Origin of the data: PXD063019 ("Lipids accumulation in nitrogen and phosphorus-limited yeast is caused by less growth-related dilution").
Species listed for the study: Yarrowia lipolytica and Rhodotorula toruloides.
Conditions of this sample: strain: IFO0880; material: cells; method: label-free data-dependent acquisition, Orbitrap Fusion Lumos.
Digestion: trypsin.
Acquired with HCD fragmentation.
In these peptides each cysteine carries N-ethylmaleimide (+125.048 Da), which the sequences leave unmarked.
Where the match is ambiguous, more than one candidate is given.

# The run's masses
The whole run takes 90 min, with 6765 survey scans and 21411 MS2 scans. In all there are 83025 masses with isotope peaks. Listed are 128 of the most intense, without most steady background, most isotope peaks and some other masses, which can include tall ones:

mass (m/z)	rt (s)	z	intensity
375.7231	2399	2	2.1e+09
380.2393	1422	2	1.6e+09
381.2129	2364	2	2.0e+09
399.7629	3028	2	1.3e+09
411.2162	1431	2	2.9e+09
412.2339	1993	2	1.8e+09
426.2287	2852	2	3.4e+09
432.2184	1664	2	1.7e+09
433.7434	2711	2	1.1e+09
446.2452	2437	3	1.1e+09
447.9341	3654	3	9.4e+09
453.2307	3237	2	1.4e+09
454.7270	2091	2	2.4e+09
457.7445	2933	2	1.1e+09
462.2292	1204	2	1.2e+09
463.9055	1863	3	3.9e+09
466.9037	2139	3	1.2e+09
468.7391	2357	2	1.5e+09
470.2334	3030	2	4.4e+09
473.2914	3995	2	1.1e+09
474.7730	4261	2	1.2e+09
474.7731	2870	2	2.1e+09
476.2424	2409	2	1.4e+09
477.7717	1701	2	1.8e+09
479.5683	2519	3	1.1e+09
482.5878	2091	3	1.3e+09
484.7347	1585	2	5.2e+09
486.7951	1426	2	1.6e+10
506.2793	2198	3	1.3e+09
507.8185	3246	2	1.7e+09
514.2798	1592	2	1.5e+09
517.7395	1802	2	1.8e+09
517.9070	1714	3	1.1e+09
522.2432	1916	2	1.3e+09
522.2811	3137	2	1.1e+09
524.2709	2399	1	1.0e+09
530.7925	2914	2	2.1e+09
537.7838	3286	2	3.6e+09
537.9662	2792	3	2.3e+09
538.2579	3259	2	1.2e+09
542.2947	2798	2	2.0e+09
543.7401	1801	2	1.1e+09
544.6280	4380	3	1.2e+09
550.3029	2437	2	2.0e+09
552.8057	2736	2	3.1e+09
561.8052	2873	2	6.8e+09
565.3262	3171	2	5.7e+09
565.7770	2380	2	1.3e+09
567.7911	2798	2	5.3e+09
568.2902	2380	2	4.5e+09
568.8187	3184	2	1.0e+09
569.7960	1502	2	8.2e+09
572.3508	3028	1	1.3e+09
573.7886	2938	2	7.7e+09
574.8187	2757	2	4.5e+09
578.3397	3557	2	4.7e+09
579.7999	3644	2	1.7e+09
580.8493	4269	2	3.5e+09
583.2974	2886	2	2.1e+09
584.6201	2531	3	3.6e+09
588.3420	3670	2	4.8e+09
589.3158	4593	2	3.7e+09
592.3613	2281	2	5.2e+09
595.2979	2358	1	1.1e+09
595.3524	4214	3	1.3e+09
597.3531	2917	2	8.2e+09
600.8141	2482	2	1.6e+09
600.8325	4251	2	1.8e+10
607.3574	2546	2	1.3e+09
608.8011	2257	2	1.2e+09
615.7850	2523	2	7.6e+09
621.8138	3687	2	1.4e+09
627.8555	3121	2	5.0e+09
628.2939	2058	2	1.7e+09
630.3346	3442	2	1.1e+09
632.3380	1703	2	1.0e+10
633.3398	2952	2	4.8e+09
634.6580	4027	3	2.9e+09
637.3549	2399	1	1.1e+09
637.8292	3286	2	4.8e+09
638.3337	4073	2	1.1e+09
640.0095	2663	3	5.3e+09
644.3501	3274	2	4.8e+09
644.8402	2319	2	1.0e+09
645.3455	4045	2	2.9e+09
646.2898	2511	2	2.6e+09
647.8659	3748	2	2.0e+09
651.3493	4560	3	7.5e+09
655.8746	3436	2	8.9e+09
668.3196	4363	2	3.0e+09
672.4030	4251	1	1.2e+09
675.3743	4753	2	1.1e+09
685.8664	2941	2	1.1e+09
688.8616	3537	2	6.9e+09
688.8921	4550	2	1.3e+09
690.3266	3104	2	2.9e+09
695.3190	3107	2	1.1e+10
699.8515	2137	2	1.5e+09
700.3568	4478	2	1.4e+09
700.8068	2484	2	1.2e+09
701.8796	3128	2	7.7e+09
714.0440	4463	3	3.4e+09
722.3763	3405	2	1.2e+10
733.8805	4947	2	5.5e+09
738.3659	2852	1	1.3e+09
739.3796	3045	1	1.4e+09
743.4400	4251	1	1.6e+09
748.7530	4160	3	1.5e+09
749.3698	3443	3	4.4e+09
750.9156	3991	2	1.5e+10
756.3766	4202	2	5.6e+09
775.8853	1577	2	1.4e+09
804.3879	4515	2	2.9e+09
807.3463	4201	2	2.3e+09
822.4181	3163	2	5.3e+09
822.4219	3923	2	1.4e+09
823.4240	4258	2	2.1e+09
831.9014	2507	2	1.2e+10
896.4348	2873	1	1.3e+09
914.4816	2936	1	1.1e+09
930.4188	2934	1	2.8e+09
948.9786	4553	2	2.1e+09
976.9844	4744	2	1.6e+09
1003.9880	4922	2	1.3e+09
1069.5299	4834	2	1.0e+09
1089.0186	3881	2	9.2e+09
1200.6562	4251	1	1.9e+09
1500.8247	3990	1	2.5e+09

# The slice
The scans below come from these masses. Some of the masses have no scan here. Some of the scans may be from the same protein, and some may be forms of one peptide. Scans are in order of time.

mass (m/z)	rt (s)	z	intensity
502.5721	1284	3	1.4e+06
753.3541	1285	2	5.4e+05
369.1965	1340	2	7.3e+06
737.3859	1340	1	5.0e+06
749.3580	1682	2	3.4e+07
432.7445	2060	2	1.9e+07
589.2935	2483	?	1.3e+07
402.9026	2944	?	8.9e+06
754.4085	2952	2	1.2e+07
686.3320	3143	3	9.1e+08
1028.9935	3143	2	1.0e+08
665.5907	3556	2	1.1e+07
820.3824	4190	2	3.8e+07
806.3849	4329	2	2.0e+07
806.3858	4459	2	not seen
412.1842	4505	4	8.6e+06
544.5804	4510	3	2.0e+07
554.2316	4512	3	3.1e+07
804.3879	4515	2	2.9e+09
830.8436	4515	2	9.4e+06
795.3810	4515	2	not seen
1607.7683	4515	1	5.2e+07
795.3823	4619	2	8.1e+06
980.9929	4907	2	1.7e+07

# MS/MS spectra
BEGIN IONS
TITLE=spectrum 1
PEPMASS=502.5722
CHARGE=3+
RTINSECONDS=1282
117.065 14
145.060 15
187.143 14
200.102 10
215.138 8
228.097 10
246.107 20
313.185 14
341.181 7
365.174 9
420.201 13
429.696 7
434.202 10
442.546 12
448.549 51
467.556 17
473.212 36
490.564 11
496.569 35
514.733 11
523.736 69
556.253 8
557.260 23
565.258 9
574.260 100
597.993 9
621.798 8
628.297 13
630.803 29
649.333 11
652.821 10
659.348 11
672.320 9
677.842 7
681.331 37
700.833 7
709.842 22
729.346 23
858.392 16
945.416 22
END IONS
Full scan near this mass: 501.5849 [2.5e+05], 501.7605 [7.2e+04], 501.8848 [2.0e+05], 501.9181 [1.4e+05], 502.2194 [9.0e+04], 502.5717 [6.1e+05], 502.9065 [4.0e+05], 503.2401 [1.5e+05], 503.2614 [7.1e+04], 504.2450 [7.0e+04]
Matches:
* SGTLTTSETAHNMR (0.99)
Matched peaks: 117.07: a2; 145.06: b2; 187.14: int(TL-CO); 215.14: int(TL); 228.10: b3-H2O; 246.11: b3; 341.18: b4-H2O; 365.17: y6++; 420.20: y3; 429.70: y7++; 473.21: y8++; 496.57: parent-H2O+++; 514.73: y9-H2O++; 523.74: y9++; 557.26: y4; 565.26: y10-H2O++; 574.26: y10++; 621.80: y11-H2O++; 628.30: y5; 630.80: y11++; 672.32: y12-H2O++; 681.33: y12++; 700.83: y13-H2O++; 709.84: y13++; 729.35: y6; 858.39: y7; 945.42: y8

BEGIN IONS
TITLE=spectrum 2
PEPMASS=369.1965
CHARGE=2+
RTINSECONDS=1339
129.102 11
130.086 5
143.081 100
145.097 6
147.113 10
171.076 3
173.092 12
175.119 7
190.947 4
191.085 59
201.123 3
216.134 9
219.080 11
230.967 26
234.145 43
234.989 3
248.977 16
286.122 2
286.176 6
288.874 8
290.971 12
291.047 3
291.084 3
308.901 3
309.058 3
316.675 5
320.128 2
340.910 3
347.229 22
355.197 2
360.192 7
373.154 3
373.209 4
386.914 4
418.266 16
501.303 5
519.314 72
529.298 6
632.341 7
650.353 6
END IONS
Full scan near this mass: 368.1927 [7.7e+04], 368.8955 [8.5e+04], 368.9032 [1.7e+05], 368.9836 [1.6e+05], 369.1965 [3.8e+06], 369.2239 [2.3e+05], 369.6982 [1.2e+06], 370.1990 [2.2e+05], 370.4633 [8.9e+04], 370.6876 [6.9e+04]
Matches:
* SMTALSK (0.99)
Matched peaks: 129.10: y1-H2O; 130.09: y1-NH3; 145.10: int(TA-CO); 147.11: y1; 173.09: int(TA); 191.09: a2; 201.12: y4-NH3++; 216.13: y2-H2O; 219.08: b2; 234.15: y2; 286.18: int(TAL); 316.68: y6-H2O++; 320.13: b3; 347.23: y3; 360.19: parent-H2O++; 373.15: b4-H2O; 373.21: int(TALS); 418.27: y4; 501.30: y5-H2O; 519.31: y5; 632.34: y6-H2O; 650.35: y6

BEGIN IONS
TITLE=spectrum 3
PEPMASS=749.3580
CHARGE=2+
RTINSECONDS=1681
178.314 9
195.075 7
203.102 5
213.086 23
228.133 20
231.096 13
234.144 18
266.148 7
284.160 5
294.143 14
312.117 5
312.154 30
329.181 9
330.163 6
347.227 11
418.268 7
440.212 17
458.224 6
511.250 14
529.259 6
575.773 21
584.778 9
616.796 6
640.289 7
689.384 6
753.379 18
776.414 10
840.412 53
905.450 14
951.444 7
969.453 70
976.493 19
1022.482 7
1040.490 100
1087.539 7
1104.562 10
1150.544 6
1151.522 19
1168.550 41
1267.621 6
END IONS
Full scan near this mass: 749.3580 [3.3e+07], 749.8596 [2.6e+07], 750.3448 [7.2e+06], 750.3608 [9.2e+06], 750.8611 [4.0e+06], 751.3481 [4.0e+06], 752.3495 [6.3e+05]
Against scan 2, the neutral mass is about 760.32 Da heavier. Shared peaks include scan 2's y2, y3 and y4.
Matches:
* ETVQAESSM(ox)TALSK (0.99)
Matched peaks: 203.10: a2; 213.09: b2-H2O; 228.13: int(VQ); 231.10: b2; 234.14: y2; 312.15: b3-H2O; 329.18: int(TVQ); 330.16: b3; 347.23: y3; 418.27: y4; 440.21: b4-H2O; 458.22: b4; 511.25: b5-H2O; 529.26: b5; 575.77: y11-H2O++; 584.78: y11++; 640.29: b6-H2O; 689.38: y7-CH4SO; 753.38: y7; 776.41: y8-CH4SO; 840.41: y8; 905.45: y9-CH4SO; 951.44: y9-H2O; 969.45: y9; 976.49: y10-CH4SO; 1022.48: y10-H2O; 1040.49: y10; 1150.54: y11-H2O; 1151.52: y11-NH3; 1168.55: y11; 1267.62: y12

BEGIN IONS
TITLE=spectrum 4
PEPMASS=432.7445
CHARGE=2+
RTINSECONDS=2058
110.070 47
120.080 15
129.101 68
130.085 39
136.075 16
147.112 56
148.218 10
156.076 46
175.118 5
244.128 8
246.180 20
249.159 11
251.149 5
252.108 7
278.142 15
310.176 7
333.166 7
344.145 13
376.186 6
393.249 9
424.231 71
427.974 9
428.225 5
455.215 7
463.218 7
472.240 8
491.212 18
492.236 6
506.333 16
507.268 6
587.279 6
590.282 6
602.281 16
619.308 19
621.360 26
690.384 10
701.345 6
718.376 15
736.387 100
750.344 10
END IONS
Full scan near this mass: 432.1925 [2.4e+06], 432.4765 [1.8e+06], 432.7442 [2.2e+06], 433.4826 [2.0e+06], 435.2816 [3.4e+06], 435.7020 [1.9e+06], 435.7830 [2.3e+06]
Matches:
* KDDLFVK (0.99)
Matched peaks: 120.08: imm(F); 129.10: y1-H2O; 130.09: y1-NH3; 147.11: y1; 244.13: b2; 246.18: y2; 344.15: int(DDL); 376.19: int(DLF); 393.25: y3; 424.23: parent-NH3++; 455.22: b4-NH3; 472.24: b4; 491.21: int(DDLF); 506.33: y4; 602.28: b5-NH3; 619.31: b5; 621.36: y5; 690.38: a6; 701.35: b6-NH3; 718.38: b6; 736.39: y6

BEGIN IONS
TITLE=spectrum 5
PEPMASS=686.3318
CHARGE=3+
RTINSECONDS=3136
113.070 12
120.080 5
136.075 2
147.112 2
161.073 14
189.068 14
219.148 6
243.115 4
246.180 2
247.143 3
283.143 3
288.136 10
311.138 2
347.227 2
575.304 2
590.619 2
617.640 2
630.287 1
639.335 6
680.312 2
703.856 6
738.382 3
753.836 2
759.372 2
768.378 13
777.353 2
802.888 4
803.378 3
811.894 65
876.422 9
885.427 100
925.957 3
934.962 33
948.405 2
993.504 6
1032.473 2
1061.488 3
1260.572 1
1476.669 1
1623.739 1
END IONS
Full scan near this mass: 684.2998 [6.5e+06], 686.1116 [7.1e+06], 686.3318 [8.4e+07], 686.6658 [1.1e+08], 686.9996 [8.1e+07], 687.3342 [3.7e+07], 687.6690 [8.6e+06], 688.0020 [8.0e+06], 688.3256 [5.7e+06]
Matches:
* GMVFSEEQRPGTPMYTVK (0.99)
Matched peaks: 120.08: imm(F); 136.08: imm(Y); 147.11: y1; 161.07: a2; 189.07: b2; 219.15: int(VF-CO); 246.18: y2; 247.14: int(VF); 288.14: b3; 347.23: y3; 575.30: y10++; 590.62: y15+++; 639.34: y11++; 703.86: y12++; 738.38: y6; 759.37: y13-H2O++; 768.38: y13++; 802.89: y14-H2O++; 803.38: y14-NH3++; 811.89: y14++; 876.42: y15-H2O++; 885.43: y15++; 925.96: y16-H2O++; 934.96: y16++; 993.50: y9

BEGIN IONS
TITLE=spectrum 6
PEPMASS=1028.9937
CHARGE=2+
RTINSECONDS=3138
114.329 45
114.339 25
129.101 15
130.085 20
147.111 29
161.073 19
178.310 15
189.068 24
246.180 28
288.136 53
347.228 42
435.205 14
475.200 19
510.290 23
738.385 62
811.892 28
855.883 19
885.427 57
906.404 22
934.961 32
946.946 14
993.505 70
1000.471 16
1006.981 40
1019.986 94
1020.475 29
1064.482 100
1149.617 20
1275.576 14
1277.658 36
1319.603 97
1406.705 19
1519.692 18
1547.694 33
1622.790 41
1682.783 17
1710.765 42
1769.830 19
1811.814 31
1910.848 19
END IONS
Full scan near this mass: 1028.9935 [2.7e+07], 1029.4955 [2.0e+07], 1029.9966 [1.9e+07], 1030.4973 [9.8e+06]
Same neutral mass as scan 5, in a different charge state and at about the same time. Shared peaks include scan 5's y1, y2, y3, y6, y9, y14++, y15++ and y16++.
Matches:
* GMVFSEEQRPGTPMYTVK (0.99)
Matched peaks: 129.10: y1-H2O; 130.09: y1-NH3; 147.11: y1; 161.07: a2; 189.07: b2; 246.18: y2; 288.14: b3; 347.23: y3; 435.21: b4; 510.29: y4; 738.39: y6; 811.89: y14++; 855.88: b15++; 885.43: y15++; 906.40: b16++; 934.96: y16++; 946.95: b17-H2O++; 993.51: y9; 1000.47: y17++; 1019.99: parent-H2O++; 1020.48: parent-NH3++; 1064.48: b9; 1149.62: y10; 1277.66: y11; 1319.60: b12; 1406.71: y12; 1519.69: a14; 1547.69: b14; 1622.79: y14; 1710.77: b15; 1769.83: y15; 1811.81: b16; 1910.85: b17

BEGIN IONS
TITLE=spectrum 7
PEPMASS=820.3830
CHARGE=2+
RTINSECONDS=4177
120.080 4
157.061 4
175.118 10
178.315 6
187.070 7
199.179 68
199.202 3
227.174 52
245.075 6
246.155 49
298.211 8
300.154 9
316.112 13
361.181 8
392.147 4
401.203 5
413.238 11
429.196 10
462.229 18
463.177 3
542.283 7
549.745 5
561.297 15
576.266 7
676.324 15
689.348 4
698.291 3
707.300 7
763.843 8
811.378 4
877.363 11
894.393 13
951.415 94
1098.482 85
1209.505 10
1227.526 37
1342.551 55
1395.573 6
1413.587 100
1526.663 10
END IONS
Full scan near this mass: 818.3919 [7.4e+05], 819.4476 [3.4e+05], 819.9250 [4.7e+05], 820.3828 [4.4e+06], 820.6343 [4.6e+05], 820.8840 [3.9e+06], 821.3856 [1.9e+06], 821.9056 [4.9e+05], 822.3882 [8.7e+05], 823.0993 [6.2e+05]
Matches:
* ILADEFGW(diox)DVTDAR (0.90)
Matched peaks: 120.08: imm(F); 175.12: y1; 187.07: int(AD); 199.18: a2; 227.17: b2; 245.08: int(DE); 246.16: y2; 298.21: b3; 300.15: int(LAD); 316.11: int(ADE); 361.18: y3; 392.15: int(DEF); 413.24: b4; 429.20: int(LADE); 462.23: y4; 542.28: b5; 549.75: y9++; 561.30: y5; 676.32: y6; 689.35: b6; 698.29: y12-H2O++; 707.30: y12++; 763.84: y13++; 811.38: parent-H2O++; 877.36: y7-NH3; 894.39: y7; 951.42: y8; 1098.48: y9; 1209.51: y10-H2O; 1227.53: y10; 1342.55: y11; 1395.57: y12-H2O; 1413.59: y12; 1526.66: y13

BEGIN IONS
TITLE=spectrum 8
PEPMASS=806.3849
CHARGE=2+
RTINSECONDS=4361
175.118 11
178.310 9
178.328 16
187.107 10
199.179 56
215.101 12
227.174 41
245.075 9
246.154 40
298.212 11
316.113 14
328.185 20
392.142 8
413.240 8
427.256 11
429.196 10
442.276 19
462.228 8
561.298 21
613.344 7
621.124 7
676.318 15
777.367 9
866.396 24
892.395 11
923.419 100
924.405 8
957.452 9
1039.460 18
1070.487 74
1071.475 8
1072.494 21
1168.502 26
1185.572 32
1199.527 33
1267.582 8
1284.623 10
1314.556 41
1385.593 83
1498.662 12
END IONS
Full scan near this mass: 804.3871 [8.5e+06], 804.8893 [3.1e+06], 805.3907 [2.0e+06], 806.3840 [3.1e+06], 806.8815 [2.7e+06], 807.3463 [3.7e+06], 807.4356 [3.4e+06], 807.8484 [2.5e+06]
Compared with scan 7, the neutral mass is about 28.00 Da lighter. The peaks in common include that scan's b2, b3, b4, y1, y2, y4, y5 and y6. Moved by the same mass: scan 7's y7 to 866.40, y8 to 923.42, y9 to 1070.49, y10 to 1199.53, y11 to 1314.56.
Matches:
* ILADEFGW(kyn)DVTDAR (0.90)
Matched peaks: 175.12: y1; 187.11: int(DV-CO); 199.18: a2; 215.10: int(DV); 227.17: b2; 245.08: int(DE); 246.15: y2; 298.21: b3; 316.11: int(ADE); 392.14: int(DEF); 413.24: b4; 429.20: int(LADE); 462.23: y4; 561.30: y5; 676.32: y6; 866.40: y7; 923.42: y8; 1070.49: y9; 1199.53: y10; 1314.56: y11; 1385.59: y12; 1498.66: y13

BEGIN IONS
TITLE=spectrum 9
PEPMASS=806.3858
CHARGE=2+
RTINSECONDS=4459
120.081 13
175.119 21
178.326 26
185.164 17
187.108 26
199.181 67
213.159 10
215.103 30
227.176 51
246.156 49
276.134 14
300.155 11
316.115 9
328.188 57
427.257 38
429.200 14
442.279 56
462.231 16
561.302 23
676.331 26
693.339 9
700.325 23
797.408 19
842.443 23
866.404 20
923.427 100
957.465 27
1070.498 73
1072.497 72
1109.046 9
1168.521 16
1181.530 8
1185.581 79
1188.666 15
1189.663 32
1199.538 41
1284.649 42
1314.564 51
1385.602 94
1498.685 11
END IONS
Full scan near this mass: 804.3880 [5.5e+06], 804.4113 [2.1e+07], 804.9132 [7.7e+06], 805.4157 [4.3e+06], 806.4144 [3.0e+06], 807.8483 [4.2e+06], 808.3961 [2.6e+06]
The same precursor as scan 8, but 2 min later. Shared peaks include scan 8's y6, y7, y8, y9, y10, y11, y12 and y13.
Matches:
* ILADEFGW(kyn)DVTDAR (0.90)
Matched peaks: 120.08: imm(F); 175.12: y1; 187.11: int(DV-CO); 199.18: a2; 215.10: int(DV); 227.18: b2; 246.16: y2; 300.16: int(LAD); 316.12: int(ADE); 429.20: int(LADE); 462.23: y4; 561.30: y5; 676.33: y6; 866.40: y7; 923.43: y8; 1070.50: y9; 1181.53: y10-H2O; 1199.54: y10; 1314.56: y11; 1385.60: y12; 1498.69: y13

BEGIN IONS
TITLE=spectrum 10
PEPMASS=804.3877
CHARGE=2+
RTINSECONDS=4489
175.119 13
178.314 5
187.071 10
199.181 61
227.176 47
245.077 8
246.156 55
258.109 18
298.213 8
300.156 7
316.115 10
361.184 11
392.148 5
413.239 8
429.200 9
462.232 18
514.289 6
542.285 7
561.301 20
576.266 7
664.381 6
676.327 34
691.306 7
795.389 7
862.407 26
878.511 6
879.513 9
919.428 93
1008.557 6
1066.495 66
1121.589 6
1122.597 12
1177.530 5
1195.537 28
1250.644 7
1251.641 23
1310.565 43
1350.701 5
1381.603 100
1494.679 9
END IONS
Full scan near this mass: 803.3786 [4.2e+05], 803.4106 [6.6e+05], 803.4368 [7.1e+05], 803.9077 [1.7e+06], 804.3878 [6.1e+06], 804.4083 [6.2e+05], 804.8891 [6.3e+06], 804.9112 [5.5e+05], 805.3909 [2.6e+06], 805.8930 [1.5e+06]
Compared with scan 8, this peptide measures about 3.99 Da lighter. The peaks in common include scan 8's b2, b3, b4, y1, y2, y4, y5 and y6. Moved by the same mass: scan 8's y7 to 862.41, y8 to 919.43, y9 to 1066.50, y10 to 1195.54, y11 to 1310.57.
Matches:
* ILADEFGWDVTDAR (0.99)
Matched peaks: 175.12: y1; 187.07: int(AD); 199.18: a2; 227.18: b2; 245.08: int(DE); 246.16: y2; 298.21: b3; 300.16: int(LAD); 316.12: int(ADE); 361.18: y3; 392.15: int(DEF); 413.24: b4; 429.20: int(LADE); 462.23: y4; 514.29: a5; 542.29: b5; 561.30: y5; 676.33: y6; 691.31: y12++; 795.39: parent-H2O++; 862.41: y7; 919.43: y8; 1066.50: y9; 1177.53: y10-H2O; 1195.54: y10; 1310.57: y11; 1381.60: y12; 1494.68: y13

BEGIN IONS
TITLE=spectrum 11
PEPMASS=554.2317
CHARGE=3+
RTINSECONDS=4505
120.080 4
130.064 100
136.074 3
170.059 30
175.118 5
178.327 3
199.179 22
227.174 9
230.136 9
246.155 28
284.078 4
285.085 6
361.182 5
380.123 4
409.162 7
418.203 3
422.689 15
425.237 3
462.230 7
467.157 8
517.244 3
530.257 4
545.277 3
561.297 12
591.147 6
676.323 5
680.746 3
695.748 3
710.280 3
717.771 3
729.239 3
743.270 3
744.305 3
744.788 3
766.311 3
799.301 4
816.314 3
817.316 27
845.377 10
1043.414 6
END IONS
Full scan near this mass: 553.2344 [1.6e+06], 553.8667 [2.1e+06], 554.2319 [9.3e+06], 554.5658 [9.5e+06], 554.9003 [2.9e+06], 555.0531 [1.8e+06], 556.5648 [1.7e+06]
Against scan 10, the neutral mass is about 52.91 Da heavier. Shared peaks include scan 10's b2, y1, y2, y3, y4 and y5. Shifted by that mass: scan 10's y6 to 729.24.
Matches:
* ILADEFGWDVTDAR with an iron(III) ion in place of three protons (+52.911 Da) (unlocalised) (0.90)
Matched peaks: 120.08: imm(F); 175.12: y1; 199.18: a2; 227.17: b2; 246.16: y2; 361.18: y3; 462.23: y4; 561.30: y5; 729.24: y6

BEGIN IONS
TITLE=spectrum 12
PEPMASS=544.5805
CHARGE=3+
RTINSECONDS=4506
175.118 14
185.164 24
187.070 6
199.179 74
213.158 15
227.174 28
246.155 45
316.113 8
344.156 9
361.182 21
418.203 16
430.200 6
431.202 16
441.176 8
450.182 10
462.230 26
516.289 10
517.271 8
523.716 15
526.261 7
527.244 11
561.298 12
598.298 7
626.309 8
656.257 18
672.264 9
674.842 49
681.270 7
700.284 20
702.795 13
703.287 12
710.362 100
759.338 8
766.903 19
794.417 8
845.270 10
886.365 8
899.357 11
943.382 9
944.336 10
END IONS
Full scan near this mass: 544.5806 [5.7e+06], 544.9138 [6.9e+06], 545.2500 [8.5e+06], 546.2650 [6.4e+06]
Against scan 10, this peptide measures about 23.96 Da heavier. Shared peaks include scan 10's b2, y1, y2, y3, y4 and y5. Moved by the same mass, divided by the ion's charge: scan 10's y6 to 700.28, y7 to 886.37, y8 to 943.38, y12++ to 703.29.
Matches:
* ILADEFGWDVTDAR plus an aluminium ion in place of three protons (+23.958 Da), site not determined (0.90)
Matched peaks: 175.12: y1; 199.18: a2; 227.17: b2; 246.16: y2; 316.11: int(ADE); 344.16: y3-NH3; 361.18: y3; 462.23: y4; 561.30: y5; 700.28: y6; 703.29: y12++; 886.37: y7; 943.38: y8

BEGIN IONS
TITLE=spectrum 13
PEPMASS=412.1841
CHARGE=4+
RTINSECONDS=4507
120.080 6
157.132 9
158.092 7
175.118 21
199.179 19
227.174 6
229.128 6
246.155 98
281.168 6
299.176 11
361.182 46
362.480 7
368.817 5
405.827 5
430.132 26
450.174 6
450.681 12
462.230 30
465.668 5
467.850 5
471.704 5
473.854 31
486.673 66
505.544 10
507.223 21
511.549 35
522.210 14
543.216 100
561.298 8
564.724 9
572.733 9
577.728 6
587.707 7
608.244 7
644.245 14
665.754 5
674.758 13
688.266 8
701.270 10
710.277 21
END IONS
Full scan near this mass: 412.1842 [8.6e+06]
Compared with scan 10, this peptide measures about 37.95 Da heavier. Shared peaks include scan 10's b2, y1, y2, y3, y4 and y5. Shifted by that mass, divided by the ion's charge: scan 10's y12++ to 710.28.
Matches:
* ILADEFGWDVTDAR with a calcium ion in place of two protons (+37.947 Da) (unlocalised) (0.90)
Matched peaks: 120.08: imm(F); 158.09: y1-NH3; 175.12: y1; 199.18: a2; 227.17: b2; 229.13: y2-NH3; 246.16: y2; 361.18: y3; 450.68: y7++; 462.23: y4; 561.30: y5; 608.24: y10-H2O++; 665.75: y11-H2O++; 674.76: y11++; 701.27: y12-H2O++; 710.28: y12++

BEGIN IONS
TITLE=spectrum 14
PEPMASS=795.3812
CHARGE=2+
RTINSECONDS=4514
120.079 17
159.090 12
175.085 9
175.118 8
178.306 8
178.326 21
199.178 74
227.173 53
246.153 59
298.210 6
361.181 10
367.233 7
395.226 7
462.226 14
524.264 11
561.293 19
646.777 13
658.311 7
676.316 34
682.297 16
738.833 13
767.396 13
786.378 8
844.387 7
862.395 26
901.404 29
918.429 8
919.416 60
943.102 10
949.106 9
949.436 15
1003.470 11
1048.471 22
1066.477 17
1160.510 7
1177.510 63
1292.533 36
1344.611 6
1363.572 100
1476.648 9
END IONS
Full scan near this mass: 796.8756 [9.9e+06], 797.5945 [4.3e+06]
Relative to scan 10, this peptide measures about 18.01 Da lighter. Recurring here: that scan's y2, y3, y4, y5, y6, y7, y8 and y9. Moved by the same mass, divided by the ion's charge: scan 10's b5 to 524.26, y10 to 1177.51, y11 to 1292.53, y12 to 1363.57, y12++ to 682.30.
Matches:
* ILADE(-h2o)FGWDVTDAR (0.70)
* ILAD(-h2o)EFGWDVTDAR (0.15)
Too few site-determining ions to place the modification firmly.
Matched peaks for the first candidate: 120.08: imm(F); 159.09: imm(W); 175.12: y1; 199.18: a2; 227.17: b2; 246.15: y2; 298.21: b3; 361.18: y3; 395.23: b4-H2O; 462.23: y4; 524.26: b5; 561.29: y5; 646.78: y11++; 658.31: y6-H2O; 676.32: y6; 682.30: y12++; 738.83: y13++; 786.38: parent-H2O++; 844.39: y7-H2O; 862.40: y7; 901.40: y8-H2O; 919.42: y8; 1048.47: y9-H2O; 1066.48: y9; 1177.51: y10; 1292.53: y11; 1344.61: b12; 1363.57: y12; 1476.65: y13

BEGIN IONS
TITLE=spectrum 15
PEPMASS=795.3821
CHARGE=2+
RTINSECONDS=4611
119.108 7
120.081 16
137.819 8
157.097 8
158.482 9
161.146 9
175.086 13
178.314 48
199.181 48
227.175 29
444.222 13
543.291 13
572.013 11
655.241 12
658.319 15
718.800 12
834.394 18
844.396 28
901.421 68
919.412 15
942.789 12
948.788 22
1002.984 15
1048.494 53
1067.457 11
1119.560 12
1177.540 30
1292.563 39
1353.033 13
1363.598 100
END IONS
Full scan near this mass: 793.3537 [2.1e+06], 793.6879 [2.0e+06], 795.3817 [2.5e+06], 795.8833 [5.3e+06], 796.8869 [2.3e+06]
Compared with scan 10, this peptide measures about 18.01 Da lighter. The peaks in common include scan 10's b2. Shifted by that mass: scan 10's y4 to 444.22, y5 to 543.29, y6 to 658.32, y7 to 844.40, y8 to 901.42.
Matches:
* ILADEFGWDVT(-h2o)DAR (0.50)
* ILADEFGWDVTD(-h2o)AR (0.35)
Too few site-determining ions to place the modification firmly.
Matched peaks for the first candidate: 120.08: imm(F); 199.18: a2; 227.18: b2; 444.22: y4; 543.29: y5; 658.32: y6; 844.40: y7; 901.42: y8; 1048.49: y9; 1177.54: y10; 1292.56: y11; 1363.60: y12

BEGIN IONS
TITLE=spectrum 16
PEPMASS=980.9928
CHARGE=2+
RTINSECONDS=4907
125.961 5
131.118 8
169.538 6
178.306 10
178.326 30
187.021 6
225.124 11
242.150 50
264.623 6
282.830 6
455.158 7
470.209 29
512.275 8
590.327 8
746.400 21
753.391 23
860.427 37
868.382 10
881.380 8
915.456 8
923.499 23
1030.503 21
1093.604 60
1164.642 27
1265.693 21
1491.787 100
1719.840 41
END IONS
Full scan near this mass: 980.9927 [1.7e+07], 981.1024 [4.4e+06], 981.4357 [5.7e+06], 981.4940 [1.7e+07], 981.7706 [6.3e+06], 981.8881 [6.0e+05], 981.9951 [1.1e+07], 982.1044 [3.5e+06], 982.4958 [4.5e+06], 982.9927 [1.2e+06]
Matches:
* IQCPETALGGIYSTLNR (0.99)
Matched peaks: 225.12: b2-NH3; 242.15: b2; 470.21: b3; 512.28: int(PETAL); 590.33: y5; 746.40: y14++; 753.39: y6; 860.43: y15++; 868.38: b7; 915.46: y16-H2O++; 923.50: y8; 1093.60: y10; 1164.64: y11; 1265.69: y12; 1491.79: y14; 1719.84: y15

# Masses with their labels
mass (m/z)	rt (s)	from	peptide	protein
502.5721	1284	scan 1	SGTLTTSETAHNMR	Elongation factor 2 (A0A2T0AAN7)
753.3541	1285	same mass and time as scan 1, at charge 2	SGTLTTSETAHNMR	Elongation factor 2 (A0A2T0AAN7)
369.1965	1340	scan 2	SMTALSK	Elongation factor 2 (A0A2T0AAN7)
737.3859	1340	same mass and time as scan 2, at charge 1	SMTALSK	Elongation factor 2 (A0A2T0AAN7)
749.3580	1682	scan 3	ETVQAESSM(ox)TALSK	Elongation factor 2 (A0A2T0AAN7)
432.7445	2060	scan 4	KDDLFVK	Elongation factor 2 (A0A2T0AAN7)
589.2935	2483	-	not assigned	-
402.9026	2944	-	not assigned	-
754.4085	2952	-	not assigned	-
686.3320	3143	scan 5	GMVFSEEQRPGTPMYTVK	Elongation factor 2 (A0A2T0AAN7)
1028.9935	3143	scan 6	GMVFSEEQRPGTPMYTVK	Elongation factor 2 (A0A2T0AAN7)
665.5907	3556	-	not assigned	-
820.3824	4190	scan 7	ILADEFGW(diox)DVTDAR	Elongation factor 2 (A0A2T0AAN7)
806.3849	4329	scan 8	ILADEFGW(kyn)DVTDAR	Elongation factor 2 (A0A2T0AAN7)
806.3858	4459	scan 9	ILADEFGW(kyn)DVTDAR	Elongation factor 2 (A0A2T0AAN7)
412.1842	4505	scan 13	ILADEFGWDVTDAR with a calcium ion in place of two protons (+37.947 Da) (unlocalised)	Elongation factor 2 (A0A2T0AAN7)
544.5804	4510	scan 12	ILADEFGWDVTDAR plus an aluminium ion in place of three protons (+23.958 Da), site not determined	Elongation factor 2 (A0A2T0AAN7)
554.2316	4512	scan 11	ILADEFGWDVTDAR and an iron(III) ion in place of three protons (+52.911 Da), position not fixed by the fragments	Elongation factor 2 (A0A2T0AAN7)
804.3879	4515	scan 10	ILADEFGWDVTDAR	Elongation factor 2 (A0A2T0AAN7)
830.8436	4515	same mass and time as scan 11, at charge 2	ILADEFGWDVTDAR + an iron(III) ion in place of three protons (+52.911 Da) (site open)	Elongation factor 2 (A0A2T0AAN7)
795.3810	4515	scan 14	ILADE(-h2o)FGWDVTDAR (site uncertain)	Elongation factor 2 (A0A2T0AAN7)
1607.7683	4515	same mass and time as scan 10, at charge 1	ILADEFGWDVTDAR	Elongation factor 2 (A0A2T0AAN7)
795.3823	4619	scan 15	ILADEFGWDVT(-h2o)DAR (site uncertain)	Elongation factor 2 (A0A2T0AAN7)
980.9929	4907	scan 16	IQCPETALGGIYSTLNR	Elongation factor 2 (A0A2T0AAN7)

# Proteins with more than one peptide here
- Scans 1, 2, 3, 4, 5, 6, 7, 8, 9, 10, 11, 12, 13, 14, 15 and 16: 7 peptides of Elongation factor 2 (AAT19DRAFT_14093, A0A2T0AAN7). These scans cover residues 467-473, 510-523, 609-622, 662-675, 777-793 and 796-813 of its 886 residues.